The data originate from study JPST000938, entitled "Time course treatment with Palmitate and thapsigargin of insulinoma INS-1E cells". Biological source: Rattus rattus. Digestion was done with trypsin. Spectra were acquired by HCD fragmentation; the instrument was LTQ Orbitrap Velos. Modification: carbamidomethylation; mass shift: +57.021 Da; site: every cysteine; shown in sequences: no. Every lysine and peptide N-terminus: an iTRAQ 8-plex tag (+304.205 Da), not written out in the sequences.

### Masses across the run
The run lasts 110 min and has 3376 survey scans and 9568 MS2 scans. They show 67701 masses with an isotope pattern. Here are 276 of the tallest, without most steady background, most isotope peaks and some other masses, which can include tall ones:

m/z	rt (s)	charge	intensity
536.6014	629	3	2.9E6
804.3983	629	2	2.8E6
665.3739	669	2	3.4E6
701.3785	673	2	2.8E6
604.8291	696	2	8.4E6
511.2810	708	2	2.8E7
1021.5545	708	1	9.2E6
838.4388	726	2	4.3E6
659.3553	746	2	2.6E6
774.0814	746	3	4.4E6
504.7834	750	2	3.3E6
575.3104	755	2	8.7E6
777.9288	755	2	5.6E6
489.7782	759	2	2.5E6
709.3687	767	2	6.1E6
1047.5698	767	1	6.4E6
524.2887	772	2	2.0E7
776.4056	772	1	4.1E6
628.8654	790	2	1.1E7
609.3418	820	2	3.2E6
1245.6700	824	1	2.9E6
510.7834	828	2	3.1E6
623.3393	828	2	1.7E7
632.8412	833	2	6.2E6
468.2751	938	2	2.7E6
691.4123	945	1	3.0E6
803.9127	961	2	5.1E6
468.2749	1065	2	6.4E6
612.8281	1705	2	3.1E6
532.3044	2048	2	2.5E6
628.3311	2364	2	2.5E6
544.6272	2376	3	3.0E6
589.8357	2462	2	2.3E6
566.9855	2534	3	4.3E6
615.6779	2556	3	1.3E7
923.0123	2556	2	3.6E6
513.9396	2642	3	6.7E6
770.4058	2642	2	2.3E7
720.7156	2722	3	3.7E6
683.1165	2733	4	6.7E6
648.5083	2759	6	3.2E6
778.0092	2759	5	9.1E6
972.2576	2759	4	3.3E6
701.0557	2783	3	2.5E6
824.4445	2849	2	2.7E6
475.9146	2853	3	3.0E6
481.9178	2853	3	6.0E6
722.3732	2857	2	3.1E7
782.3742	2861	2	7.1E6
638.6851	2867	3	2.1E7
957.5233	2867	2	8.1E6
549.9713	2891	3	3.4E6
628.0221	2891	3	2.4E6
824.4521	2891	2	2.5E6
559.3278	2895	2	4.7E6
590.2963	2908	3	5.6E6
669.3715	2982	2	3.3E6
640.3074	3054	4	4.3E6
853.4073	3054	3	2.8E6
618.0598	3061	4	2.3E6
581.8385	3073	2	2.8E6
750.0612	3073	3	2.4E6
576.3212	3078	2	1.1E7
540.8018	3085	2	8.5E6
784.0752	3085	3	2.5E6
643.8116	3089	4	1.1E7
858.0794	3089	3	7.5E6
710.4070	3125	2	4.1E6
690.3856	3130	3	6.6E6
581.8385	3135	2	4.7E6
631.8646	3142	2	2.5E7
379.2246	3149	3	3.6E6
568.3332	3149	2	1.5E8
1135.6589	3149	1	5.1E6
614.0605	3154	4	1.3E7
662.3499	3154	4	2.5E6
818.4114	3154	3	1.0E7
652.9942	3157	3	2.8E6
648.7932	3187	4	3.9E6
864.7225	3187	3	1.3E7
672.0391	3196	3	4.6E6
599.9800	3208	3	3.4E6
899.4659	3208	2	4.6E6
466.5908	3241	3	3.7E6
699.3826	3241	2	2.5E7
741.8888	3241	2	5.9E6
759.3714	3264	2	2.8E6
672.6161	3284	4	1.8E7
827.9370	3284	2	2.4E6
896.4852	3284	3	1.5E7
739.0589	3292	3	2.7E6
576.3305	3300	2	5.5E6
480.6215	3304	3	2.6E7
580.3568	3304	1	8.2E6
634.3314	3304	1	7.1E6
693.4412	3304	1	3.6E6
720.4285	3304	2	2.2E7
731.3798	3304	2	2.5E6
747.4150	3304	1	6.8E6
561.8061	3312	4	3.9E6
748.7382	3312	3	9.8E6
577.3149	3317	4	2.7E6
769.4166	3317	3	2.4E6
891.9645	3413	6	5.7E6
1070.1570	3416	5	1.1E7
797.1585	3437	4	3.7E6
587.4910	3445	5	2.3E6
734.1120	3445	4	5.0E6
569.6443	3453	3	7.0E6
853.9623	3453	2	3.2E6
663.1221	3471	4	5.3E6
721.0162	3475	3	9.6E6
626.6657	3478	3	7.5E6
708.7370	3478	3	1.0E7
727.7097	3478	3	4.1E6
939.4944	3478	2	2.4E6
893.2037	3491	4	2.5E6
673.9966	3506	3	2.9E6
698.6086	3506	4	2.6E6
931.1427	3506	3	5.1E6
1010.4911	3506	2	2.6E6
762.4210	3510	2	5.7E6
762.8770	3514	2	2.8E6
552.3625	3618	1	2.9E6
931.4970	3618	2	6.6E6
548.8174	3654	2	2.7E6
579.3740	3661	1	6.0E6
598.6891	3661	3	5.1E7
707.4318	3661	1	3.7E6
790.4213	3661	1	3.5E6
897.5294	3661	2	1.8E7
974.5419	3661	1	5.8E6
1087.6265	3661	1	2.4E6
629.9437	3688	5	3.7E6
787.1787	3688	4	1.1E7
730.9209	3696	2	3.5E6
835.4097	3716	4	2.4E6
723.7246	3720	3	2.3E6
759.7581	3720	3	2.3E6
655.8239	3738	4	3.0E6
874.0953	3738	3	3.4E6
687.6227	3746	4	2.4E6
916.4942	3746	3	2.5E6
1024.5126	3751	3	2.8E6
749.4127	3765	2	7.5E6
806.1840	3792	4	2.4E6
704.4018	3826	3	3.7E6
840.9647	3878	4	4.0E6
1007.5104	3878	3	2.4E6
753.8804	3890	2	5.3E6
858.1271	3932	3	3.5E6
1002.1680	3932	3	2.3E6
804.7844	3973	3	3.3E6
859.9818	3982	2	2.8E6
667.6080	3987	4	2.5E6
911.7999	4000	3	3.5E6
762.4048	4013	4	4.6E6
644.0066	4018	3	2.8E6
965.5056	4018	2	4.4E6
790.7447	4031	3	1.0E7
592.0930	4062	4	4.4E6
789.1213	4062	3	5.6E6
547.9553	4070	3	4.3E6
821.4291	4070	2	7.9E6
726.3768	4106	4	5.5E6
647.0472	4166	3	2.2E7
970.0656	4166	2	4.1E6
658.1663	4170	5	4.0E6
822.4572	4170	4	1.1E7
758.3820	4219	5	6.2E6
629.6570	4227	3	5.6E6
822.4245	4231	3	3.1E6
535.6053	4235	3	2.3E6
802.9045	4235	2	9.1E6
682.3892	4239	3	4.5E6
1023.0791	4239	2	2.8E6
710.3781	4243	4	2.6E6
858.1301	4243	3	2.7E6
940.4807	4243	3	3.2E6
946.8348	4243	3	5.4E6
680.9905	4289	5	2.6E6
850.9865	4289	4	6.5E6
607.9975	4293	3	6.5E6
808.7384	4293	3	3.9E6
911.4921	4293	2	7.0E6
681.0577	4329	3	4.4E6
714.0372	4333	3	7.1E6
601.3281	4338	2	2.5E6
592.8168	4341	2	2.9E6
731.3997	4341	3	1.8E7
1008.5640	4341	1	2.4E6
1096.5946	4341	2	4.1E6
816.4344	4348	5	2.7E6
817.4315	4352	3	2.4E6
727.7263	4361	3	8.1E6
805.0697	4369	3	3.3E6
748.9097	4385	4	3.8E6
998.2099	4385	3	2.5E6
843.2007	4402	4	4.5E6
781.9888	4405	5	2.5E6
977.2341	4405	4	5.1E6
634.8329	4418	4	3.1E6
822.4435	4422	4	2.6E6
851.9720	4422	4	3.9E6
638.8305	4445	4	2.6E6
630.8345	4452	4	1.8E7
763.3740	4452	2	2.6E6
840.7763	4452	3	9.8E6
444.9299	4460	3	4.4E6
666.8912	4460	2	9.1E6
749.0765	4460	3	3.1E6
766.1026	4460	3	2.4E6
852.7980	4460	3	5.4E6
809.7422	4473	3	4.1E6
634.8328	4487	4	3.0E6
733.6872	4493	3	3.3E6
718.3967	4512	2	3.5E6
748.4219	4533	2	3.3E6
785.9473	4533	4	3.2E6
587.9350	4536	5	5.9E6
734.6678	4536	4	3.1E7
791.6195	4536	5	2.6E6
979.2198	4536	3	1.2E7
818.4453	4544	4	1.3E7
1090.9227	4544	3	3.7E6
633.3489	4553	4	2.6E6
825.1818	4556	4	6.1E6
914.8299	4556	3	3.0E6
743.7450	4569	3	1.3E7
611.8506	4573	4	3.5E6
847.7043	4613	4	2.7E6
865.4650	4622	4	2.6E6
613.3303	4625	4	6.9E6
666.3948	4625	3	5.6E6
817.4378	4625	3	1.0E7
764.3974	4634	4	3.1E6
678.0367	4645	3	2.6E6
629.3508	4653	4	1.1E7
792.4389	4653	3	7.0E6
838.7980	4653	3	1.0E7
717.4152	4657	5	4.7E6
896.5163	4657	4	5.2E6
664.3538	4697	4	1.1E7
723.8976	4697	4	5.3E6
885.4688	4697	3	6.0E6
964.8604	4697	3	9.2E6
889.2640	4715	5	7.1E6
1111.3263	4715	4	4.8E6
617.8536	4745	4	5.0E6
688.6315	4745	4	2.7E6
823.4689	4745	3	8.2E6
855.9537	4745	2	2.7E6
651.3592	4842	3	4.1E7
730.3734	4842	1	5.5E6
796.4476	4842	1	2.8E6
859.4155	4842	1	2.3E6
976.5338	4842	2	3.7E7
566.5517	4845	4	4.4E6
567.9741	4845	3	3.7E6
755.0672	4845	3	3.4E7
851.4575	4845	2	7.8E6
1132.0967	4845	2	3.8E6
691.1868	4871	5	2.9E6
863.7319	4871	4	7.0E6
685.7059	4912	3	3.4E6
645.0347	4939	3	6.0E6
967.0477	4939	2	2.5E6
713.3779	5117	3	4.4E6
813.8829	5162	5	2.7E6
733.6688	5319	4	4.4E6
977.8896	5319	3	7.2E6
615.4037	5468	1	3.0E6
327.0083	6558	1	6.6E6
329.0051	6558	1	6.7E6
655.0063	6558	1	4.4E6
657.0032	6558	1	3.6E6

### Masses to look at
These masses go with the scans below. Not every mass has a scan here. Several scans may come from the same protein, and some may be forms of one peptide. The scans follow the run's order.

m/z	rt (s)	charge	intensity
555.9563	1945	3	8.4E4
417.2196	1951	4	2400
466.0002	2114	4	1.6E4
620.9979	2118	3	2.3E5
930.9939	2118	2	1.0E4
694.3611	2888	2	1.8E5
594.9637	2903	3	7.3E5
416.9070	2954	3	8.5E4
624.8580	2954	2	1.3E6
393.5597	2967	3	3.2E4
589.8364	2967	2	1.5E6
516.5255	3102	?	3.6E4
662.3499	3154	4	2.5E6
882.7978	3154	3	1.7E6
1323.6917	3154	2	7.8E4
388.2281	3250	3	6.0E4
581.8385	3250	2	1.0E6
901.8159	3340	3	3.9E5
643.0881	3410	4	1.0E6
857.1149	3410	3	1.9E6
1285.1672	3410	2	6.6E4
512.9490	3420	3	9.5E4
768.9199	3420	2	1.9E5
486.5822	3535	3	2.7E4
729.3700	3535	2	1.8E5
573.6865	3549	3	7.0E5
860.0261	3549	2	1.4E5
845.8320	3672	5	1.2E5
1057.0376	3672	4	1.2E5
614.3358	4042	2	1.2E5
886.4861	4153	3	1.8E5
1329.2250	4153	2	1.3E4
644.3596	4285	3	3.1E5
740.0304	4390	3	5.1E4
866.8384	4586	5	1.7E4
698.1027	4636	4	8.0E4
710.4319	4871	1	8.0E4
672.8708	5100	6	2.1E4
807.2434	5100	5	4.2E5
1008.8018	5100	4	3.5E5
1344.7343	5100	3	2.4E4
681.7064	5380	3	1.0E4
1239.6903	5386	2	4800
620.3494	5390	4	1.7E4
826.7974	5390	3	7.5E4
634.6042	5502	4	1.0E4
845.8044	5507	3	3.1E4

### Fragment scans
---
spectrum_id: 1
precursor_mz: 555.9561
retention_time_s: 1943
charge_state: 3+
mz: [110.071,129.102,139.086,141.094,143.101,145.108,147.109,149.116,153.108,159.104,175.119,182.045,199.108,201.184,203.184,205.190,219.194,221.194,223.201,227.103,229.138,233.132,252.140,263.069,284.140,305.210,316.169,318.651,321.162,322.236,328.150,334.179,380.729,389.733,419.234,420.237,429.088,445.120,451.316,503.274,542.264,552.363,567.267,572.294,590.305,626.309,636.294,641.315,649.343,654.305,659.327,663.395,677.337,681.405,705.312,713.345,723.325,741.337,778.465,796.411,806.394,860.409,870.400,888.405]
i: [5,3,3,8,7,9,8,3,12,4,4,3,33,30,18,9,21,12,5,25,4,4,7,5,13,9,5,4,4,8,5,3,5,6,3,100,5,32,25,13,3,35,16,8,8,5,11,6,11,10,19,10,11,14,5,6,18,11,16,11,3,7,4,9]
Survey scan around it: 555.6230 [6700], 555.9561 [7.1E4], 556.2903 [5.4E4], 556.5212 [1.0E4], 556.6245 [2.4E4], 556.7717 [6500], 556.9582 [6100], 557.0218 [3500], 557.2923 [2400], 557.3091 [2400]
Assigned peaks:
451.316: y(1)
552.363: y(2)
681.405: y(3)
778.465: y(4)
389.733: y(4)++
420.237: b(1)
567.267: b(2)
654.305: b(3)
741.337: b(4)
888.405: b(5)
663.395: y(3)-H2O
380.729: y(4)-H2O++
503.274: b(2)-CH4SO
590.305: b(3)-CH4SO
636.294: b(3)-H2O
677.337: b(4)-CH4SO
723.325: b(4)-H2O
870.400: b(5)-H2O
626.309: a(3)
713.345: a(4)
860.409: a(5)
328.150: internal PET
305.210: whole tag
Putative IDs:
1. DM[Oxidation]SSFPETK (0.99)

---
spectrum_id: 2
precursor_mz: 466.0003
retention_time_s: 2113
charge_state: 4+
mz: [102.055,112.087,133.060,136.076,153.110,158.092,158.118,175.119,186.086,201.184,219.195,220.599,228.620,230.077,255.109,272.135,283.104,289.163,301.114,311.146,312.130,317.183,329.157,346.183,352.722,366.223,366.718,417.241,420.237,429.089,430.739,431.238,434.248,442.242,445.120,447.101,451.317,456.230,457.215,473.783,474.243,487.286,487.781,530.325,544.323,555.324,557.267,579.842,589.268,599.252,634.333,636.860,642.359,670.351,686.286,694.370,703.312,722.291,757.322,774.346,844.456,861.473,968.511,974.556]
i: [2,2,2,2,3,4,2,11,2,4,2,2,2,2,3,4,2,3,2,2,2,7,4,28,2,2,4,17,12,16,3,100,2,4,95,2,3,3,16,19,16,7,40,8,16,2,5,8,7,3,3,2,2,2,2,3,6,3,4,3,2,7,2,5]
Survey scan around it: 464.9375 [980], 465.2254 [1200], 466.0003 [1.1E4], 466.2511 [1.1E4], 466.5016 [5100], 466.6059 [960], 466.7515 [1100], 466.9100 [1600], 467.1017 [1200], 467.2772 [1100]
Assigned peaks:
175.119: y(1)
289.163: y(2)
346.183: y(3)
474.243: y(4)
589.268: y(5)
703.312: y(6)
774.346: y(7)
420.237: b(1)
317.183: b(3)++
366.718: b(4)++
861.473: b(5)
431.238: b(5)++
974.556: b(6)
487.781: b(6)++
544.323: b(7)++
579.842: b(8)++
636.860: b(9)++
694.370: b(10)++
158.092: y(1)-NH3
272.135: y(2)-NH3
329.157: y(3)-NH3
456.230: y(4)-H2O
457.215: y(4)-NH3
686.286: y(6)-NH3
757.322: y(7)-NH3
186.086: internal AN
230.077: internal ND
301.114: internal AND
442.242: internal GRVE
102.055: imm. E
112.087: imm. R-NH3
Putative IDs:
1. N[Deamidated]GRVEIIANDQGNR (0.99)

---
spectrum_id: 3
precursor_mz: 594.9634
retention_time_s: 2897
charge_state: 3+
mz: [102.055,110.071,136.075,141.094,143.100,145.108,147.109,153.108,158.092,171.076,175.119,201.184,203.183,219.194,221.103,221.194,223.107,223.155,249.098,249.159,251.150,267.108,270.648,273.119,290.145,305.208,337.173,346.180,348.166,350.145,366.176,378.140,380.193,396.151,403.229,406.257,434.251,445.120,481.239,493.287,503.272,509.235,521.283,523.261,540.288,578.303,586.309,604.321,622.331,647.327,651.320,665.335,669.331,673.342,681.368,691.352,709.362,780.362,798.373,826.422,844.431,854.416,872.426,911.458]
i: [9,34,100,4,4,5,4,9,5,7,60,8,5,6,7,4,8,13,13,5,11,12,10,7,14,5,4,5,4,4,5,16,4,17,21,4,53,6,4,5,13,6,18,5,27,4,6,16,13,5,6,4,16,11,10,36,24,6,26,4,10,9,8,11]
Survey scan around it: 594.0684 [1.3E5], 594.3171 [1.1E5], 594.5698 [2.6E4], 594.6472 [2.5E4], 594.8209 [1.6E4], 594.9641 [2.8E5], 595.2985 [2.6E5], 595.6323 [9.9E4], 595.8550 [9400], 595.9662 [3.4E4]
Assigned peaks:
175.119: y(1)
290.145: y(2)
403.229: y(3)
540.288: y(4)
270.648: y(4)++
669.331: y(5)
798.373: y(6)
911.458: y(7)
434.251: b(1)
521.283: b(2)
622.331: b(3)
709.362: b(4)
872.426: b(5)
158.092: y(1)-NH3
273.119: y(2)-NH3
523.261: y(4)-NH3
651.320: y(5)-H2O
780.362: y(6)-H2O
503.272: b(2)-H2O
604.321: b(3)-H2O
691.352: b(4)-H2O
854.416: b(5)-H2O
406.257: a(1)
493.287: a(2)
681.368: a(4)
844.431: a(5)
223.155: internal HI-CO
249.098: internal EH-H2O
251.150: internal HI
267.108: internal EH
366.176: internal HID
378.140: internal EEH-H2O
380.193: internal EHI
396.151: internal EEH
509.235: internal IEEH
102.055: imm. E
110.071: imm. H
136.075: imm. Y
305.208: whole tag
Putative IDs:
1. ESTSYIEEHIDR (0.99)

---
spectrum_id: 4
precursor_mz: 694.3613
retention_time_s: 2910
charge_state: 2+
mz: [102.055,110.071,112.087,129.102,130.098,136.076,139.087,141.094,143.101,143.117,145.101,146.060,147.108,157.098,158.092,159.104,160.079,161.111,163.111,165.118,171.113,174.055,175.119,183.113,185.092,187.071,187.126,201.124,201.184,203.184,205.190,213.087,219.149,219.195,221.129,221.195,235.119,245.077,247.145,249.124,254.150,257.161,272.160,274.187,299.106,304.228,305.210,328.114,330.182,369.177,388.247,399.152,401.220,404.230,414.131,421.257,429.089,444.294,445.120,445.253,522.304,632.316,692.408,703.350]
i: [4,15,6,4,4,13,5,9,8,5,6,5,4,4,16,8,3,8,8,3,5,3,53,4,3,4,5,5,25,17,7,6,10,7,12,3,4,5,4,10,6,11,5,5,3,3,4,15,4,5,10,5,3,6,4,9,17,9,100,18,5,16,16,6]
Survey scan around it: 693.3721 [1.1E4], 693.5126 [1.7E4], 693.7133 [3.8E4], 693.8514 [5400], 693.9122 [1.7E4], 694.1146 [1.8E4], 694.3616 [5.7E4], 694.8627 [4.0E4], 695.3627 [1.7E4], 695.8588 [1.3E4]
Assigned peaks:
175.119: y(1)
274.187: y(2)
421.257: y(3)
522.304: y(4)
692.408: y(6)
158.092: y(1)-NH3
257.161: y(2)-NH3
632.316: b(3)-CH4SO
703.350: b(4)-CH4SO
102.055: imm. E
112.087: imm. R-NH3
305.210: whole tag
Putative IDs:
1. M[Oxidation]EDAVTFVR (0.99)

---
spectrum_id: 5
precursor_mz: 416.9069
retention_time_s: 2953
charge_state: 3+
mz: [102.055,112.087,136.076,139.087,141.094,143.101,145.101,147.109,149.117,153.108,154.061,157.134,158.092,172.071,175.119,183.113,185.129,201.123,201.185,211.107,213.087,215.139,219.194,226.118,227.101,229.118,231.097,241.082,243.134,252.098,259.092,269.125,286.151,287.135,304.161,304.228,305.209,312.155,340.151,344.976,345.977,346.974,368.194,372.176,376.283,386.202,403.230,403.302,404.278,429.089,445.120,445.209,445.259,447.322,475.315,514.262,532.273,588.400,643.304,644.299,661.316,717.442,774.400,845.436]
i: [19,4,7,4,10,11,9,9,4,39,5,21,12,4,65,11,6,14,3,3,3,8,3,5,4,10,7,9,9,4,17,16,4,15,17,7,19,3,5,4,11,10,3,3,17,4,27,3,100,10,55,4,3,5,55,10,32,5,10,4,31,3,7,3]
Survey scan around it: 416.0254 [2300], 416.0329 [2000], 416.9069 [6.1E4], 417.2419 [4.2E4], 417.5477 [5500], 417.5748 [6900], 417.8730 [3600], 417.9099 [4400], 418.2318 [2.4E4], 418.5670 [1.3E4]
Assigned peaks:
175.119: y(1)
304.161: y(2)
403.230: y(3)
532.273: y(4)
661.316: y(5)
774.400: y(6)
845.436: y(7)
404.278: b(1)
475.315: b(2)
588.400: b(3)
717.442: b(4)
158.092: y(1)-NH3
286.151: y(2)-H2O
287.135: y(2)-NH3
386.202: y(3)-NH3
514.262: y(4)-H2O
643.304: y(5)-H2O
376.283: a(1)
447.322: a(2)
157.134: internal AL-CO
185.129: internal AL
201.123: internal EV-CO
211.107: internal EV-H2O
215.139: internal LE-CO
229.118: internal EV
231.097: internal EE-CO
241.082: internal EE-H2O
243.134: internal LE
259.092: internal EE
372.176: internal LEE
102.055: imm. E
112.087: imm. R-NH3
305.209: whole tag
644.299: y(5)-H2O iso1
Putative IDs:
1. VALEEVER (0.99)

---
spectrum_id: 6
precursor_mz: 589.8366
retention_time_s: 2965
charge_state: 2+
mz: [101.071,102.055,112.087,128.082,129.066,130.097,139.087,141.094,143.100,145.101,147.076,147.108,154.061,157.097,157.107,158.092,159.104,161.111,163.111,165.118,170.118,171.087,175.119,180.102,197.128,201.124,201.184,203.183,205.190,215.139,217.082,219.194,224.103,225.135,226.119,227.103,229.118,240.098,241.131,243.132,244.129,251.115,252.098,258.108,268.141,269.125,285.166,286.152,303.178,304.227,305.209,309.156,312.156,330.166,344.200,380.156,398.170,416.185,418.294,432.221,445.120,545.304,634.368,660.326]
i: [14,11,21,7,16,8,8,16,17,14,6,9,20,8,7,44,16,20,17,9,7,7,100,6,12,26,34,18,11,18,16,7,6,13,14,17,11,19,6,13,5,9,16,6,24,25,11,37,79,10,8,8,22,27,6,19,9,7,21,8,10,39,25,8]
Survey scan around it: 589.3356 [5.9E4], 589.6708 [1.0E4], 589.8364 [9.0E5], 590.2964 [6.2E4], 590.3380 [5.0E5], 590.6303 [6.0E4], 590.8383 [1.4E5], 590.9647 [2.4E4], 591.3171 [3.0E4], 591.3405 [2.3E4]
Assigned peaks:
175.119: y(1)
303.178: y(2)
432.221: y(3)
545.304: y(4)
660.326: y(5)
418.294: b(1)
634.368: b(3)
157.107: y(1)-H2O
158.092: y(1)-NH3
285.166: y(2)-H2O
286.152: y(2)-NH3
312.156: internal TDL-H2O
330.166: internal TDL
101.071: imm. Q
102.055: imm. E
112.087: imm. R-NH3
305.209: whole tag
Putative IDs:
1. LTDLEQR (0.99)

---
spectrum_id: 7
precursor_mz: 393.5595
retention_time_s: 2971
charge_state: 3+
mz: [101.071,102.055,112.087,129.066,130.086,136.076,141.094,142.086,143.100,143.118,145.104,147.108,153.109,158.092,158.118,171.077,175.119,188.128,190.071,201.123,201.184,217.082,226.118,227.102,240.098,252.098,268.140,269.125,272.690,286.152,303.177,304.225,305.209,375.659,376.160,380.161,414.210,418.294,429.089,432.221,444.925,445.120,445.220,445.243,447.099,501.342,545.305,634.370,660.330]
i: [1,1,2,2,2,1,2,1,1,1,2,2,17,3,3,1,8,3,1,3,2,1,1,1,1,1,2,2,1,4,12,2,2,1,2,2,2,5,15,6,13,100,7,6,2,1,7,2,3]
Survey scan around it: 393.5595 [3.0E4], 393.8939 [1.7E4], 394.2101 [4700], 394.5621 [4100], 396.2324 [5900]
Same neutral mass as scan 6, in a different charge state and at about the same time. Shared peaks include scan 6's b(1), b(3), y(1), y(2), y(3), y(4) and y(5).
Assigned peaks:
175.119: y(1)
303.177: y(2)
432.221: y(3)
545.305: y(4)
660.330: y(5)
418.294: b(1)
634.370: b(3)
158.092: y(1)-NH3
286.152: y(2)-NH3
414.210: y(3)-H2O
101.071: imm. Q
102.055: imm. E
112.087: imm. R-NH3
305.209: whole tag
Putative IDs:
1. LTDLEQR (0.99)

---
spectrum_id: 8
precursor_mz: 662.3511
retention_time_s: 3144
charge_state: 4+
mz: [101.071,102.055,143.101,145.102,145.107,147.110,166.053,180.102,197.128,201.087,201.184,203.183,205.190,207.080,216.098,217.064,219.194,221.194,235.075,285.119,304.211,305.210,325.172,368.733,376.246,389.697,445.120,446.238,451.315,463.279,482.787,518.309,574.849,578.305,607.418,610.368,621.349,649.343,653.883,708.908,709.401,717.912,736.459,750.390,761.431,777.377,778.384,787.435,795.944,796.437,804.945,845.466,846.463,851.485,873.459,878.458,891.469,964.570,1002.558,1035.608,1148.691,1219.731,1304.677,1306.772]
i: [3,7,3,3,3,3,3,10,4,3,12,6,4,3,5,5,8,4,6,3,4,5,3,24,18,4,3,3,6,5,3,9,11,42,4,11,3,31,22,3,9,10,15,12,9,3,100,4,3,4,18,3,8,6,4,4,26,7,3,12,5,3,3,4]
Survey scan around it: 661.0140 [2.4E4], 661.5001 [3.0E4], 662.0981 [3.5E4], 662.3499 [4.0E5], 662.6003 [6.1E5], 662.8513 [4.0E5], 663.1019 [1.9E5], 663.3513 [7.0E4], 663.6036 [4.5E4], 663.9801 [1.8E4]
Assigned peaks:
451.315: y(1)
607.418: y(2)
304.211: y(2)++
736.459: y(3)
368.733: y(3)++
851.485: y(4)
964.570: y(5)
482.787: y(5)++
1035.608: y(6)
518.309: y(6)++
1148.691: y(7)
574.849: y(7)++
1219.731: y(8)
610.368: y(8)++
1306.772: y(9)
653.883: y(9)++
717.912: y(10)++
761.431: y(11)++
804.945: y(12)++
878.458: y(13)++
376.246: b(1)
463.279: b(2)
578.305: b(3)
649.343: b(4)
778.384: b(5)
891.469: b(6)
708.908: y(10)-H2O++
709.401: y(10)-NH3++
795.944: y(12)-H2O++
796.437: y(12)-NH3++
846.463: y(13)-CH4SO++
873.459: b(6)-H2O
621.349: a(4)
750.390: a(5)
201.087: internal AE
207.080: internal M[Oxidation]S-CO
216.098: internal SQ
217.064: internal M[Oxidation]S-H2O
235.075: internal M[Oxidation]S
101.071: imm. Q
102.055: imm. E
305.210: whole tag
Putative IDs:
1. ASDAEIM[Oxidation]SSQSALALDERK (0.99)

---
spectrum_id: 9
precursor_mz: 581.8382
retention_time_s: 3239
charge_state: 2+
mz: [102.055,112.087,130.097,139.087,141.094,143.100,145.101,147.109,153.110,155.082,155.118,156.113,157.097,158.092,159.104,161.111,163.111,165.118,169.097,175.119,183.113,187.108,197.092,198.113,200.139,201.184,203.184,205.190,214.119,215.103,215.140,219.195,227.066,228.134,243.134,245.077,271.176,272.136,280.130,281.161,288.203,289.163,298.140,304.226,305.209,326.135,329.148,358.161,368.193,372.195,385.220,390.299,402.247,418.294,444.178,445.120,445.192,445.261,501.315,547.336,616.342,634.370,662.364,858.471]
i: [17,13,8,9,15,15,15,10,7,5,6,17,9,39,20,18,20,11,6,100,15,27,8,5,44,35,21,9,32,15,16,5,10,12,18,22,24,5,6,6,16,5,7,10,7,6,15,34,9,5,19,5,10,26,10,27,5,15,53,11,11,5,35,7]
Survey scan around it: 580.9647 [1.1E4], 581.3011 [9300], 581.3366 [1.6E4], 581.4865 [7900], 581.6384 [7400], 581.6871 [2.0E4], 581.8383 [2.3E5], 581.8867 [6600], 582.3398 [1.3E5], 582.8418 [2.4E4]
Assigned peaks:
175.119: y(1)
288.203: y(2)
402.247: y(3)
501.315: y(4)
616.342: y(5)
418.294: b(1)
547.336: b(2)
662.364: b(3)
158.092: y(1)-NH3
271.176: y(2)-NH3
385.220: y(3)-NH3
390.299: a(1)
634.370: a(3)
329.148: internal DVN
102.055: imm. E
112.087: imm. R-NH3
305.209: whole tag
Putative IDs:
1. LEDVNIR (0.99)

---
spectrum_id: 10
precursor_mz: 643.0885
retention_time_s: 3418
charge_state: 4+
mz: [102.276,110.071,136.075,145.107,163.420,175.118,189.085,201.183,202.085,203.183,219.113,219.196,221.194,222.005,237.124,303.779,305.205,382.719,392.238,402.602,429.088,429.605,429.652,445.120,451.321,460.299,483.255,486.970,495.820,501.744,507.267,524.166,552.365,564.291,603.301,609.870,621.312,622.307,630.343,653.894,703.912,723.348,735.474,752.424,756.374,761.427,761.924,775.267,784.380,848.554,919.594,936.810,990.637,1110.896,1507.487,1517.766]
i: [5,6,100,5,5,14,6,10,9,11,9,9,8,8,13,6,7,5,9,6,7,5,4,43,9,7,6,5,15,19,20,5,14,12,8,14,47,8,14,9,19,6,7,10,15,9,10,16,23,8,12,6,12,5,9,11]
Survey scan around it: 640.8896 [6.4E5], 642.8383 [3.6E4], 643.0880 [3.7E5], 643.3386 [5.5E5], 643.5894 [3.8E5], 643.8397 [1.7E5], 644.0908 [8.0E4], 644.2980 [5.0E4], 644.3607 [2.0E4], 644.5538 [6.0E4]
Assigned peaks:
175.118: y(1)
735.474: y(3)
848.554: y(4)
919.594: y(5)
460.299: y(5)++
990.637: y(6)
495.820: y(6)++
552.365: y(7)++
609.870: y(8)++
703.912: y(10)++
761.427: y(11)++
392.238: b(1)
507.267: b(2)
564.291: b(3)
621.312: b(4)
784.380: b(5)
752.424: y(11)-H2O++
603.301: b(4)-H2O
756.374: a(5)
189.085: internal TS
136.075: imm. Y
622.307: b(4) iso1
761.924: y(11)++ iso1
Putative IDs:
1. SDGGYTYDTSDLAAIKQR (0.99)

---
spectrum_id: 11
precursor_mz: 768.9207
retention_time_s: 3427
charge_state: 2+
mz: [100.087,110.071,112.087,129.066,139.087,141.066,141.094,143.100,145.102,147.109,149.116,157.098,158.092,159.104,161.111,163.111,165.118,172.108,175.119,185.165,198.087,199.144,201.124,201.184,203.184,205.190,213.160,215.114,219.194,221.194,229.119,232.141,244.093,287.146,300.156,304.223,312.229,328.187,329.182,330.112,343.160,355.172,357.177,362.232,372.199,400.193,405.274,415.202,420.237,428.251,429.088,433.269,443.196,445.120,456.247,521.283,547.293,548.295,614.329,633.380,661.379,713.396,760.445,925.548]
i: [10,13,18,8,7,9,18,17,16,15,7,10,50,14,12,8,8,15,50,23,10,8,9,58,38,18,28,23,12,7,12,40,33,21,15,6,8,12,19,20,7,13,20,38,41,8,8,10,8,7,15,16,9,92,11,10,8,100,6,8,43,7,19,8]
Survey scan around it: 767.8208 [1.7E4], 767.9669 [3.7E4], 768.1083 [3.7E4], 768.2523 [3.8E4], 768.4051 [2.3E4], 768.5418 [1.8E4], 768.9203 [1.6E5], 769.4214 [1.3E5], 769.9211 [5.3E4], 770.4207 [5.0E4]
Assigned peaks:
175.119: y(1)
232.141: y(2)
362.232: b(1)
433.269: b(2)
548.295: b(3)
661.379: b(4)
760.445: b(5)
158.092: y(1)-NH3
215.114: y(2)-NH3
372.199: y(4)-CH4SO
614.329: y(6)-CH4SO
713.396: y(7)-CH4SO
925.548: y(9)-CH4SO
405.274: a(2)
633.380: a(4)
300.156: internal ADL
312.229: internal LVV
328.187: internal DLV
112.087: imm. R-NH3
Putative IDs:
1. GADLVVIEGM[Oxidation]GR (0.99)

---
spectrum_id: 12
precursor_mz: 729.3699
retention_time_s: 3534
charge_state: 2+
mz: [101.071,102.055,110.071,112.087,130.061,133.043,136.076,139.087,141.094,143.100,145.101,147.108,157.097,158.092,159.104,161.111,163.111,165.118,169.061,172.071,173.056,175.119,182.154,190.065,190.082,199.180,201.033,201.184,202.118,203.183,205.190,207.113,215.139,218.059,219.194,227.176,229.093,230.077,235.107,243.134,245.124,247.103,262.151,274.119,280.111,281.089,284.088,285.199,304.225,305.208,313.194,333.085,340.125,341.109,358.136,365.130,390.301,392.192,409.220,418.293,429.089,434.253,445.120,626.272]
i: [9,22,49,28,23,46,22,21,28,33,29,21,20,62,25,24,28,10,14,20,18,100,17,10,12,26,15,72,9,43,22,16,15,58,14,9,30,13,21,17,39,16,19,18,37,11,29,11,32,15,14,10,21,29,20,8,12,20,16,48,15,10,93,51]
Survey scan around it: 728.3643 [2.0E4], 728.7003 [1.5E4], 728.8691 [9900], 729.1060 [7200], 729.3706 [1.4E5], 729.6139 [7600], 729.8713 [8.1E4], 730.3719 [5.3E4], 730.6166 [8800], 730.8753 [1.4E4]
Assigned peaks:
175.119: y(1)
262.151: y(2)
409.220: y(3)
626.272: y(5)
418.293: b(1)
158.092: y(1)-NH3
245.124: y(2)-NH3
392.192: y(3)-NH3
390.301: a(1)
230.077: internal GDG
333.085: internal DGC
365.130: internal GCF
102.055: imm. E
112.087: imm. R-NH3
133.043: imm. C(cam)
305.208: whole tag
Putative IDs:
1. LLEGDGCFSR (0.99)

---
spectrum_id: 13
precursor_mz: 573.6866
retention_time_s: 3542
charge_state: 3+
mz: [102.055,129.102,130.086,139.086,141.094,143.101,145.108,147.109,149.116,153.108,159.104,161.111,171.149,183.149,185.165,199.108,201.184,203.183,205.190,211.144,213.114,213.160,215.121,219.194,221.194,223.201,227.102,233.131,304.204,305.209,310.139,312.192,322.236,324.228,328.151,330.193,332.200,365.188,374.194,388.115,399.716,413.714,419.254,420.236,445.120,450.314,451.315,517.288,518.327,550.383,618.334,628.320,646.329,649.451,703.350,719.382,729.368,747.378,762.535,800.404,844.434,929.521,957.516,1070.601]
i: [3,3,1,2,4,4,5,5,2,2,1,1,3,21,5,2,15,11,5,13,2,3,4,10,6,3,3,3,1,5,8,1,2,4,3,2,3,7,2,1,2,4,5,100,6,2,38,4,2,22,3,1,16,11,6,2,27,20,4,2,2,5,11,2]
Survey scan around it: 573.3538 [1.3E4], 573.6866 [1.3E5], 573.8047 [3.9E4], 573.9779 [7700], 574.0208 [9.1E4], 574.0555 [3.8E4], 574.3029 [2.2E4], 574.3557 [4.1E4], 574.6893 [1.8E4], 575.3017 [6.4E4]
Assigned peaks:
451.315: y(1)
550.383: y(2)
649.451: y(3)
762.535: y(4)
420.236: b(1)
517.288: b(2)
646.329: b(3)
747.378: b(4)
844.434: b(5)
957.516: b(6)
1070.601: b(7)
628.320: b(3)-H2O
729.368: b(4)-H2O
618.334: a(3)
719.382: a(4)
929.521: a(6)
183.149: internal PI-CO
185.165: internal IV-CO
199.108: internal TP
211.144: internal PI
213.160: internal IV
227.102: internal PE
310.139: internal PET-H2O
312.192: internal TPI
324.228: internal PII
328.151: internal PET
102.055: imm. E
305.209: whole tag
Putative IDs:
1. DPETPIIVVK (0.99)

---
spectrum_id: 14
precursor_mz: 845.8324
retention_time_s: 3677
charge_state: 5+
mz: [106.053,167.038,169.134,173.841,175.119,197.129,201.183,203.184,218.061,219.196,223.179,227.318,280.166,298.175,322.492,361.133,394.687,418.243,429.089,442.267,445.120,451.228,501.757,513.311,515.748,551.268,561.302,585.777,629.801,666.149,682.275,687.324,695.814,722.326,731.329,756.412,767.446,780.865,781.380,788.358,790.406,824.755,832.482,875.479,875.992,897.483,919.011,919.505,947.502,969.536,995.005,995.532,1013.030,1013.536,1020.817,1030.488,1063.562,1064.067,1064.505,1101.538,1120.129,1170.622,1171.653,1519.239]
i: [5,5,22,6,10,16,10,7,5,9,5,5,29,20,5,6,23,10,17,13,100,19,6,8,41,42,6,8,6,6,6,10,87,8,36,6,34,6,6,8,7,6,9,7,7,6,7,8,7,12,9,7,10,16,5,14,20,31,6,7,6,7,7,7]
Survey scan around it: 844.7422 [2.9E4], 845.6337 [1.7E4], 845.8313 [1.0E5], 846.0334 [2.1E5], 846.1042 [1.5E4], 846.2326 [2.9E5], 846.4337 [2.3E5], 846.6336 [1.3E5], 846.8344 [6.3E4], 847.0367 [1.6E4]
Assigned peaks:
175.119: y(1)
418.243: y(4)
832.482: y(8)
947.502: y(9)
767.446: y(12)++
875.479: y(14)++
919.011: y(15)++
969.536: y(16)++
1013.030: y(17)++
1063.562: y(18)++
1120.129: y(19)++
1170.622: y(20)++
442.267: b(1)
513.311: b(2)
788.358: b(4)
394.687: b(4)++
451.228: b(5)++
1030.488: b(6)
515.748: b(6)++
1101.538: b(7)
551.268: b(7)++
695.814: b(10)++
731.329: b(11)++
780.865: b(12)++
585.777: b(8)-H2O++
722.326: b(11)-H2O++
169.134: internal PV-CO
197.129: internal PV
280.166: internal PVT-H2O
298.175: internal PVT
361.133: internal ASSD
781.380: b(12)++ iso1
875.992: y(14)++ iso1
919.505: y(15)++ iso1
1013.536: y(17)++ iso1
1064.067: y(18)++ iso1
Putative IDs:
1. HACDLEASSDAVEPVTLTSTSSEPGKDTVTISGVR (0.99)

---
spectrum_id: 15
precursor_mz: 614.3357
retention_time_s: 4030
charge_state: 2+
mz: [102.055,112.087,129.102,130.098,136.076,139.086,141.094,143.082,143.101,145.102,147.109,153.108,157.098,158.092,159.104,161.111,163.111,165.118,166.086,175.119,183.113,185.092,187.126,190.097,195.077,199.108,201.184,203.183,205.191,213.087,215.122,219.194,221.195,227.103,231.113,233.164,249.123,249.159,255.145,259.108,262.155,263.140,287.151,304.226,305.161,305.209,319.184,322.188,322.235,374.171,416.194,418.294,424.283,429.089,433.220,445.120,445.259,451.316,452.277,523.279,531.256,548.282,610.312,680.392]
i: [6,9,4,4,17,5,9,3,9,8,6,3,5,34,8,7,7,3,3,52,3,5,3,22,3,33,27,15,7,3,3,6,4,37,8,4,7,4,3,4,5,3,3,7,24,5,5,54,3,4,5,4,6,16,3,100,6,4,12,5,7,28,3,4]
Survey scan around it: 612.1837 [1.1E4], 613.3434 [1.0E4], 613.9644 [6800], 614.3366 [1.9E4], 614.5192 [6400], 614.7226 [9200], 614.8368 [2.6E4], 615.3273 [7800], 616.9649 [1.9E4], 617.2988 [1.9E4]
Assigned peaks:
175.119: y(1)
322.188: y(2)
548.282: y(4)
452.277: b(1)
680.392: b(3)
158.092: y(1)-NH3
305.161: y(2)-NH3
433.220: y(3)-H2O
531.256: y(4)-NH3
424.283: a(1)
374.171: internal PEF
102.055: imm. E
112.087: imm. R-NH3
305.209: whole tag
Putative IDs:
1. FLDPEFR (0.98)

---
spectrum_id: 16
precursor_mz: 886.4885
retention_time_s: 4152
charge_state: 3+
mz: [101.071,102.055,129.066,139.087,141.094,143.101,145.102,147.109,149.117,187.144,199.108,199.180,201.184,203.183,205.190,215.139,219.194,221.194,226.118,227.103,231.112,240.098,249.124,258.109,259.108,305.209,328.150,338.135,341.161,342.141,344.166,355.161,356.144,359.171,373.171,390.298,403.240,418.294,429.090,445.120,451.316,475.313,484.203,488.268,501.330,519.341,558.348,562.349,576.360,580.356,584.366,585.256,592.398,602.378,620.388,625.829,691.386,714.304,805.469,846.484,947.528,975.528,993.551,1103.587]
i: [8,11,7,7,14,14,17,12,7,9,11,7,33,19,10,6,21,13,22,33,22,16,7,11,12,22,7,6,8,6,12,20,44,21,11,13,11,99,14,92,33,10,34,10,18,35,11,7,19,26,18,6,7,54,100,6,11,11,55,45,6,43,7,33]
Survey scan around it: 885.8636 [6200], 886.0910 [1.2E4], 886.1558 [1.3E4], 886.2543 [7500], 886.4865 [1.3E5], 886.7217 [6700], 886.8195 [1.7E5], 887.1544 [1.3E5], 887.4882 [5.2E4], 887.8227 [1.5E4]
Assigned peaks:
451.316: y(1)
580.356: y(2)
805.469: y(4)
403.240: y(4)++
993.551: y(6)
418.294: b(1)
519.341: b(2)
620.388: b(3)
846.484: b(5)
975.528: b(6)
1103.587: b(7)
562.349: y(2)-H2O
691.386: y(3)-NH3
488.268: y(6)-H2O++
501.330: b(2)-H2O
602.378: b(3)-H2O
390.298: a(1)
592.398: a(3)
947.528: a(6)
187.144: internal TL-CO
199.108: internal TP
215.139: internal TL
226.118: internal PQ
227.103: internal PE
231.112: internal FT-H2O
240.098: internal EQ-H2O
249.124: internal FT
258.109: internal EQ
328.150: internal TPE
338.135: internal PEE-H2O
355.161: internal PQE
356.144: internal PEE
373.171: internal SSTP
484.203: internal PEEQ
101.071: imm. Q
102.055: imm. E
305.209: whole tag
Putative IDs:
1. ITTPEEQFTLISSTPQEK (0.99)

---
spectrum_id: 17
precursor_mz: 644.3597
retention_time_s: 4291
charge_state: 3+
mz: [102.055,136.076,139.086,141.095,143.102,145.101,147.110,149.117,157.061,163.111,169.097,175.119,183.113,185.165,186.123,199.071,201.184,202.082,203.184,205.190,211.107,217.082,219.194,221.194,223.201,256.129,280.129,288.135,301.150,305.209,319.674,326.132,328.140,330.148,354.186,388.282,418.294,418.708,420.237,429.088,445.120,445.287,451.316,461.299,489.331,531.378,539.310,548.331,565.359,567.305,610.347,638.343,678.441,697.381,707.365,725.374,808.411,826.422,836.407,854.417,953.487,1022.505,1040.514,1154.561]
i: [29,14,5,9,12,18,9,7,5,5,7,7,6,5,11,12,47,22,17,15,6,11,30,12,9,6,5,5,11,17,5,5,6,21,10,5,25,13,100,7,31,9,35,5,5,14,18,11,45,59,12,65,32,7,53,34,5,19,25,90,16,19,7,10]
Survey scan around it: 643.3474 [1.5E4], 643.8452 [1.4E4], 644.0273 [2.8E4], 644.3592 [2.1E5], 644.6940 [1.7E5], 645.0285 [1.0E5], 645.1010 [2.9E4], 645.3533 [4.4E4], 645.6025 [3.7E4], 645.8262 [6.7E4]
Assigned peaks:
451.316: y(1)
565.359: y(2)
678.441: y(3)
420.237: b(1)
567.305: b(2)
638.343: b(3)
725.374: b(4)
854.417: b(5)
953.487: b(6)
1040.514: b(7)
1154.561: b(8)
548.331: y(2)-NH3
707.365: b(4)-H2O
836.407: b(5)-H2O
1022.505: b(7)-H2O
539.310: a(2)
610.347: a(3)
697.381: a(4)
826.422: a(5)
199.071: internal SE-H2O
202.082: internal SN
217.082: internal SE
301.150: internal VSN
102.055: imm. E
305.209: whole tag
Putative IDs:
1. DFASEVSNVLNK (0.99)

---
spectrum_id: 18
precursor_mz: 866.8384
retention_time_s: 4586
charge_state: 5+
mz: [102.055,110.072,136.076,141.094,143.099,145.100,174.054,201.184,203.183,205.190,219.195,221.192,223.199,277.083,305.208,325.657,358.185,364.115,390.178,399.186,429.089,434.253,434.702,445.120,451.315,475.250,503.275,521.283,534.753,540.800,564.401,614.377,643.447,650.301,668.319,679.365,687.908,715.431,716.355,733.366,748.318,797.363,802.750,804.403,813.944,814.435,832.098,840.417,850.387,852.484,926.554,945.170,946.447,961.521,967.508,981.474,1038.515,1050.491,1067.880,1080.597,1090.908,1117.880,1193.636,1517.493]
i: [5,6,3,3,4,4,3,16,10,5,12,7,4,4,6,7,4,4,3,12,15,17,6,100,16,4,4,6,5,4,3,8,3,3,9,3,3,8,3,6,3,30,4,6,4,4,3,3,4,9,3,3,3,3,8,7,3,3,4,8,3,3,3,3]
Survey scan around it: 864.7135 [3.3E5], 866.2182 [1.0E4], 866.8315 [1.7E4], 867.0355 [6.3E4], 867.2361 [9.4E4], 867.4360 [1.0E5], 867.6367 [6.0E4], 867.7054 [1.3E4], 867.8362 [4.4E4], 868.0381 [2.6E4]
Assigned peaks: -
Putative IDs: not identified

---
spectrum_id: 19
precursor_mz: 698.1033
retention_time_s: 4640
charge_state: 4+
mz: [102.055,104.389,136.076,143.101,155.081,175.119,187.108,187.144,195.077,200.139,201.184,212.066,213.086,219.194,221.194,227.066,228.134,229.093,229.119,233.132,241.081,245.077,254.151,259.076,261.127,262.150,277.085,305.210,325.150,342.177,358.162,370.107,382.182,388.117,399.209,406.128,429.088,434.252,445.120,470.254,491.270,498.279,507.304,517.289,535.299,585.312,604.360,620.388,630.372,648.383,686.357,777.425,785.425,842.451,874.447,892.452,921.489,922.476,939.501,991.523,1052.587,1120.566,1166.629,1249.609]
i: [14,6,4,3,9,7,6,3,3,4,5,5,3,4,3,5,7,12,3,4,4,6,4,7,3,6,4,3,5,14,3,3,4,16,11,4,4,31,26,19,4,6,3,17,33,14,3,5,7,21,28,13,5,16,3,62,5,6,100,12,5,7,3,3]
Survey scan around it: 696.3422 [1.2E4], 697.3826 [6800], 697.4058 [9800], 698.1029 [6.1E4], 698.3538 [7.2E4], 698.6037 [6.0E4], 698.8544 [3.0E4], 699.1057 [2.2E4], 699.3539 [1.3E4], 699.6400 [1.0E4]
Assigned peaks:
175.119: y(1)
262.150: y(2)
399.209: y(3)
498.279: y(4)
585.312: y(5)
686.357: y(6)
785.425: y(7)
842.451: y(8)
939.501: y(9)
470.254: y(9)++
1052.587: y(10)
1166.629: y(11)
434.252: b(1)
535.299: b(2)
648.383: b(3)
777.425: b(4)
892.452: b(5)
991.523: b(6)
1120.566: b(7)
1249.609: b(8)
382.182: y(3)-NH3
921.489: y(9)-H2O
922.476: y(9)-NH3
517.289: b(2)-H2O
630.372: b(3)-H2O
874.447: b(5)-H2O
507.304: a(2)
620.388: a(3)
155.081: internal PG
187.108: internal SV
200.139: internal LN-CO
227.066: internal ED-H2O
228.134: internal LN
229.093: internal NN
229.119: internal VE
233.132: internal M[Oxidation]L-CO
245.077: internal ED
254.151: internal PGV
259.076: internal EM[Oxidation]-H2O
261.127: internal M[Oxidation]L
277.085: internal EM[Oxidation]
342.177: internal LNN
358.162: internal IED
388.117: internal EEM[Oxidation]-H2O
406.128: internal EEM[Oxidation]
102.055: imm. E
305.210: whole tag
Putative IDs:
1. ETIEDVEEM[Oxidation]LNNLPGVTSVHSR (0.99)

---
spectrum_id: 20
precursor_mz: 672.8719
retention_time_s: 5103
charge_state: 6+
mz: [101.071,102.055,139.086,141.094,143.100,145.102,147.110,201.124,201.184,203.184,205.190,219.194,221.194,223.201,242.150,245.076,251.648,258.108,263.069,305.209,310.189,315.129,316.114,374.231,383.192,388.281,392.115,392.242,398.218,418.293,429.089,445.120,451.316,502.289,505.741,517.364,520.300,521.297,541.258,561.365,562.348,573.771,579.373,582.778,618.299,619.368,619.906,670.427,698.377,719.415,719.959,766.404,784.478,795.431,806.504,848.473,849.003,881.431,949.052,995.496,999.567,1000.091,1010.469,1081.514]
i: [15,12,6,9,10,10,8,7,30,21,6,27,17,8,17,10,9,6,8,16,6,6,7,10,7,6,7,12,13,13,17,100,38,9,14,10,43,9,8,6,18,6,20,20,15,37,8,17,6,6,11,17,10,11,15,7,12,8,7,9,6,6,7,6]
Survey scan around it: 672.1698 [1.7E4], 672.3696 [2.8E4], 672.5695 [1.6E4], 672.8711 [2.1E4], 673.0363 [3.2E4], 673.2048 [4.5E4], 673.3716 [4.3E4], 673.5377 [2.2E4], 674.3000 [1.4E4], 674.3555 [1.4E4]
Assigned peaks:
451.316: y(1)
579.373: y(2)
806.504: y(4)
619.906: y(5)++
670.427: y(6)++
719.959: y(7)++
784.478: y(8)++
849.003: y(9)++
949.052: y(11)++
999.567: y(12)++
392.242: b(1)
520.300: b(2)
619.368: b(3)
766.404: b(4)
881.431: b(5)
1010.469: b(6)
1081.514: b(7)
561.365: y(2)-H2O
562.348: y(2)-NH3
502.289: b(2)-H2O
315.129: internal QEG
316.114: internal DEA
392.115: internal M[Oxidation]DE
101.071: imm. Q
102.055: imm. E
305.209: whole tag
521.297: b(2) iso1
Putative IDs:
1. SQVM[Oxidation]DEATALQLQEGLTSIEEVTKNLQK (0.99)

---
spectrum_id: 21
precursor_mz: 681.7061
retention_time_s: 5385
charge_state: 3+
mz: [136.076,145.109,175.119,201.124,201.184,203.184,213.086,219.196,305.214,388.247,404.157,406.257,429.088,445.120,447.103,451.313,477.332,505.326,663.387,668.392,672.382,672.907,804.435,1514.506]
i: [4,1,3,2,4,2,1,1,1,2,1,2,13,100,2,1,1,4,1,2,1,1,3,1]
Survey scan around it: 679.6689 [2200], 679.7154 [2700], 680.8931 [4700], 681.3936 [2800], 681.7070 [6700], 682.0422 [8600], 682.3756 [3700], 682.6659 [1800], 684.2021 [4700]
Assigned peaks: -
Putative IDs: unassigned

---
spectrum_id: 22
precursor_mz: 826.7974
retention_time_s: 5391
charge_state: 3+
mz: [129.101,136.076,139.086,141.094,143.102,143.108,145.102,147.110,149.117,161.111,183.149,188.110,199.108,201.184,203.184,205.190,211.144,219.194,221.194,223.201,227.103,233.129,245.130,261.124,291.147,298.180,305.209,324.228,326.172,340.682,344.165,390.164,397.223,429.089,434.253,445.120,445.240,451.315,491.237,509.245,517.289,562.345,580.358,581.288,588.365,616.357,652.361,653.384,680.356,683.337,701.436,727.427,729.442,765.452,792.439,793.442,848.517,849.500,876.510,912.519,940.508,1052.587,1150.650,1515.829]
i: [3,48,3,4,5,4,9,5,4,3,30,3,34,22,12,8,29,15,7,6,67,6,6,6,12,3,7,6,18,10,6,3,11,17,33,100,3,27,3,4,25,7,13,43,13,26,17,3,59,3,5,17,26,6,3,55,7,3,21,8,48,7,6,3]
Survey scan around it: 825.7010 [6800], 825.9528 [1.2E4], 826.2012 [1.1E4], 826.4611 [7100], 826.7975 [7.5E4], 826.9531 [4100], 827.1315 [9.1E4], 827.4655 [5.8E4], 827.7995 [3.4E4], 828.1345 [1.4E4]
Assigned peaks:
451.315: y(1)
580.358: y(2)
727.427: y(3)
1052.587: y(6)
434.253: b(1)
581.288: b(2)
680.356: b(3)
793.442: b(4)
940.508: b(5)
1150.650: b(7)
562.345: y(2)-H2O
517.289: b(2)-CH4SO
616.357: b(3)-CH4SO
729.442: b(4)-CH4SO
876.510: b(5)-CH4SO
652.361: a(3)
765.452: a(4)
912.519: a(5)
324.228: internal PLL
326.172: internal PEV
390.164: internal YPE
136.076: imm. Y
305.209: whole tag
Putative IDs:
1. EM[Oxidation]VLFPLLYPEVFEK (0.99)

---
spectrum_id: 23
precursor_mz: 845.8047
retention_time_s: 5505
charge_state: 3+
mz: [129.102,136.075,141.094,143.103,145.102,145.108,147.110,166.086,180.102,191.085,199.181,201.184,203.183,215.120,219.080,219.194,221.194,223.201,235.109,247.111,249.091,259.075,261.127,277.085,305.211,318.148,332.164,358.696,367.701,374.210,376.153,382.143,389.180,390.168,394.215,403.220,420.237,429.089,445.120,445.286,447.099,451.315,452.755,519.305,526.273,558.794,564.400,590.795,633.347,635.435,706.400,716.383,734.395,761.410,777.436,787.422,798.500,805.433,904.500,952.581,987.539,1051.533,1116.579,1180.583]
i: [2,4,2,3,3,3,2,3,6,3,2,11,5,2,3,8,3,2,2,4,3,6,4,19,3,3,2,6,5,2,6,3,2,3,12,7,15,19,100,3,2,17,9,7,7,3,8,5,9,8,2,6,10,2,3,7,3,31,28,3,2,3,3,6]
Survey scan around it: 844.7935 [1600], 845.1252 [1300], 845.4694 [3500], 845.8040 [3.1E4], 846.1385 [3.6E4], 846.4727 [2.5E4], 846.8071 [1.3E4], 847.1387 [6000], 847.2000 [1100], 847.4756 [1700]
Assigned peaks:
451.315: y(1)
564.400: y(2)
635.435: y(3)
798.500: y(4)
420.237: b(1)
519.305: b(2)
633.347: b(3)
734.395: b(4)
805.433: b(5)
904.500: b(6)
1051.533: b(7)
1180.583: b(8)
952.581: y(6)-CH4SO
716.383: b(4)-H2O
787.422: b(5)-H2O
987.539: b(7)-CH4SO
1116.579: b(8)-CH4SO
706.400: a(4)
777.436: a(5)
318.148: internal AVM[Oxidation]
332.164: internal IM[Oxidation]A
374.210: internal LIM[Oxidation]
376.153: internal VM[Oxidation]E
382.143: internal M[Oxidation]AY
390.168: internal M[Oxidation]EL
136.075: imm. Y
305.211: whole tag
Putative IDs:
1. DVNTAVM[Oxidation]ELLIM[Oxidation]AYALK (0.99)

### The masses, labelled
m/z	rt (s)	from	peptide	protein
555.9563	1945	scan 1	DM[Oxidation]SSFPETK	Plcg1
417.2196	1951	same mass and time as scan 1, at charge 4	DM[Oxidation]SSFPETK	Plcg1
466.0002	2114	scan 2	N[Deamidated]GRVEIIANDQGNR	Hspa5
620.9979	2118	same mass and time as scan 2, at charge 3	N[Deamidated]GRVEIIANDQGNR	Hspa5
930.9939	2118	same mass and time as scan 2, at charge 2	N[Deamidated]GRVEIIANDQGNR	Hspa5
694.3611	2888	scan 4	M[Oxidation]EDAVTFVR	Fastkd2
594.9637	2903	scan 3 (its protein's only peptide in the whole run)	ESTSYIEEHIDR	Vps33b (rests on one peptide)
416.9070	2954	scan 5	VALEEVER	Plec
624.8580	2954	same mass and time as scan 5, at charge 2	VALEEVER	Plec
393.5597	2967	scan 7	LTDLEQR	a variant or close relative of Plcg1
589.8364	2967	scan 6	LTDLEQR	a variant or close relative of Plcg1
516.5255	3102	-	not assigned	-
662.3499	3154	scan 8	ASDAEIM[Oxidation]SSQSALALDERK	Map1b
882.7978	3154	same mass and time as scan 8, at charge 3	ASDAEIM[Oxidation]SSQSALALDERK	Map1b
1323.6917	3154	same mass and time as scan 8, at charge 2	ASDAEIM[Oxidation]SSQSALALDERK	Map1b
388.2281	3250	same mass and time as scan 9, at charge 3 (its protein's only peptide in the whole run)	LEDVNIR	Tpd52 (rests on one peptide)
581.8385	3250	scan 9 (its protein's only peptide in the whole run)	LEDVNIR	Tpd52 (rests on one peptide)
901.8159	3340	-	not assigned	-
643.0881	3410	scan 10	SDGGYTYDTSDLAAIKQR	Rars1
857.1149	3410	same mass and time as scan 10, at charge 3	SDGGYTYDTSDLAAIKQR	Rars1
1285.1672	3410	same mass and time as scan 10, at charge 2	SDGGYTYDTSDLAAIKQR	Rars1
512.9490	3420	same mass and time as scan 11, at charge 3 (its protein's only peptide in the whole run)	GADLVVIEGM[Oxidation]GR	Pank4 (rests on one peptide)
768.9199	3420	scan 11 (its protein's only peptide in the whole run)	GADLVVIEGM[Oxidation]GR	Pank4 (rests on one peptide)
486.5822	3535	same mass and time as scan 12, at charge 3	LLEGDGCFSR	Fastkd2
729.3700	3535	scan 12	LLEGDGCFSR	Fastkd2
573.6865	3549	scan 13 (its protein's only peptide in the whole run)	DPETPIIVVK	Vil1 (rests on one peptide)
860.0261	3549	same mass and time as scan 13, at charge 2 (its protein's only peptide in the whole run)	DPETPIIVVK	Vil1 (rests on one peptide)
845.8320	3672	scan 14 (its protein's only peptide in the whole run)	HACDLEASSDAVEPVTLTSTSSEPGKDTVTISGVR	Lrba (rests on one peptide)
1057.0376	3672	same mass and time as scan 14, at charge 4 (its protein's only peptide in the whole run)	HACDLEASSDAVEPVTLTSTSSEPGKDTVTISGVR	Lrba (rests on one peptide)
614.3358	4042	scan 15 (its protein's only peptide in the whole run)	FLDPEFR	Zfp318 (rests on one peptide)
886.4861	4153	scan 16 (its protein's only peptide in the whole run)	ITTPEEQFTLISSTPQEK	Als2 (rests on one peptide)
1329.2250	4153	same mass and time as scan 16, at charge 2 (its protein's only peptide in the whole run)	ITTPEEQFTLISSTPQEK	Als2 (rests on one peptide)
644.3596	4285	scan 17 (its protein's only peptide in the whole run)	DFASEVSNVLNK	Stam (rests on one peptide)
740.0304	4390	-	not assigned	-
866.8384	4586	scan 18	not assigned	-
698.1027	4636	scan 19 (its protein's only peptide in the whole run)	ETIEDVEEM[Oxidation]LNNLPGVTSVHSR	Psmd13 (rests on one peptide)
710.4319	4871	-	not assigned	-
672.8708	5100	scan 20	SQVM[Oxidation]DEATALQLQEGLTSIEEVTKNLQK	Plec
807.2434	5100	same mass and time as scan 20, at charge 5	SQVM[Oxidation]DEATALQLQEGLTSIEEVTKNLQK	Plec
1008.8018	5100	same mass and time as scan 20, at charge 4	SQVM[Oxidation]DEATALQLQEGLTSIEEVTKNLQK	Plec
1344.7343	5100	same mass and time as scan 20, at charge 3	SQVM[Oxidation]DEATALQLQEGLTSIEEVTKNLQK	Plec
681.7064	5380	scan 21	not assigned	-
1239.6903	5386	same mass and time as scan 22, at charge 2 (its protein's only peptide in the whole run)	EM[Oxidation]VLFPLLYPEVFEK	Atad2 (rests on one peptide)
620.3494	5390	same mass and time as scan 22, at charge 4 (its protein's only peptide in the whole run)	EM[Oxidation]VLFPLLYPEVFEK	Atad2 (rests on one peptide)
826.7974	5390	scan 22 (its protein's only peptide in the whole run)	EM[Oxidation]VLFPLLYPEVFEK	Atad2 (rests on one peptide)
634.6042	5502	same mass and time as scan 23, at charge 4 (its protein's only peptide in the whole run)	DVNTAVM[Oxidation]ELLIM[Oxidation]AYALK	Prpsap1 (rests on one peptide)
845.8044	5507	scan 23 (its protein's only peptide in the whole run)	DVNTAVM[Oxidation]ELLIM[Oxidation]AYALK	Prpsap1 (rests on one peptide)

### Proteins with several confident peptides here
- Scans 1, 6 and 7: 2 peptides of 1-phosphatidylinositol 4,5-bisphosphate phosphodiesterase gamma-1 (Plcg1, P10686, Rattus norvegicus) or of its close relatives.
- Scans 4 and 12: 2 peptides of FAST kinase domain-containing protein 2, mitochondrial (Fastkd2, Q5M7V7, Rattus norvegicus). These scans cover residues 558-567 and 655-663 of its 679 residues.
- Scans 5 and 20: 2 peptides of Plectin (Plec, P30427, Rattus norvegicus). These scans cover residues 2146-2153 and 4040-4067 of its 4687 residues.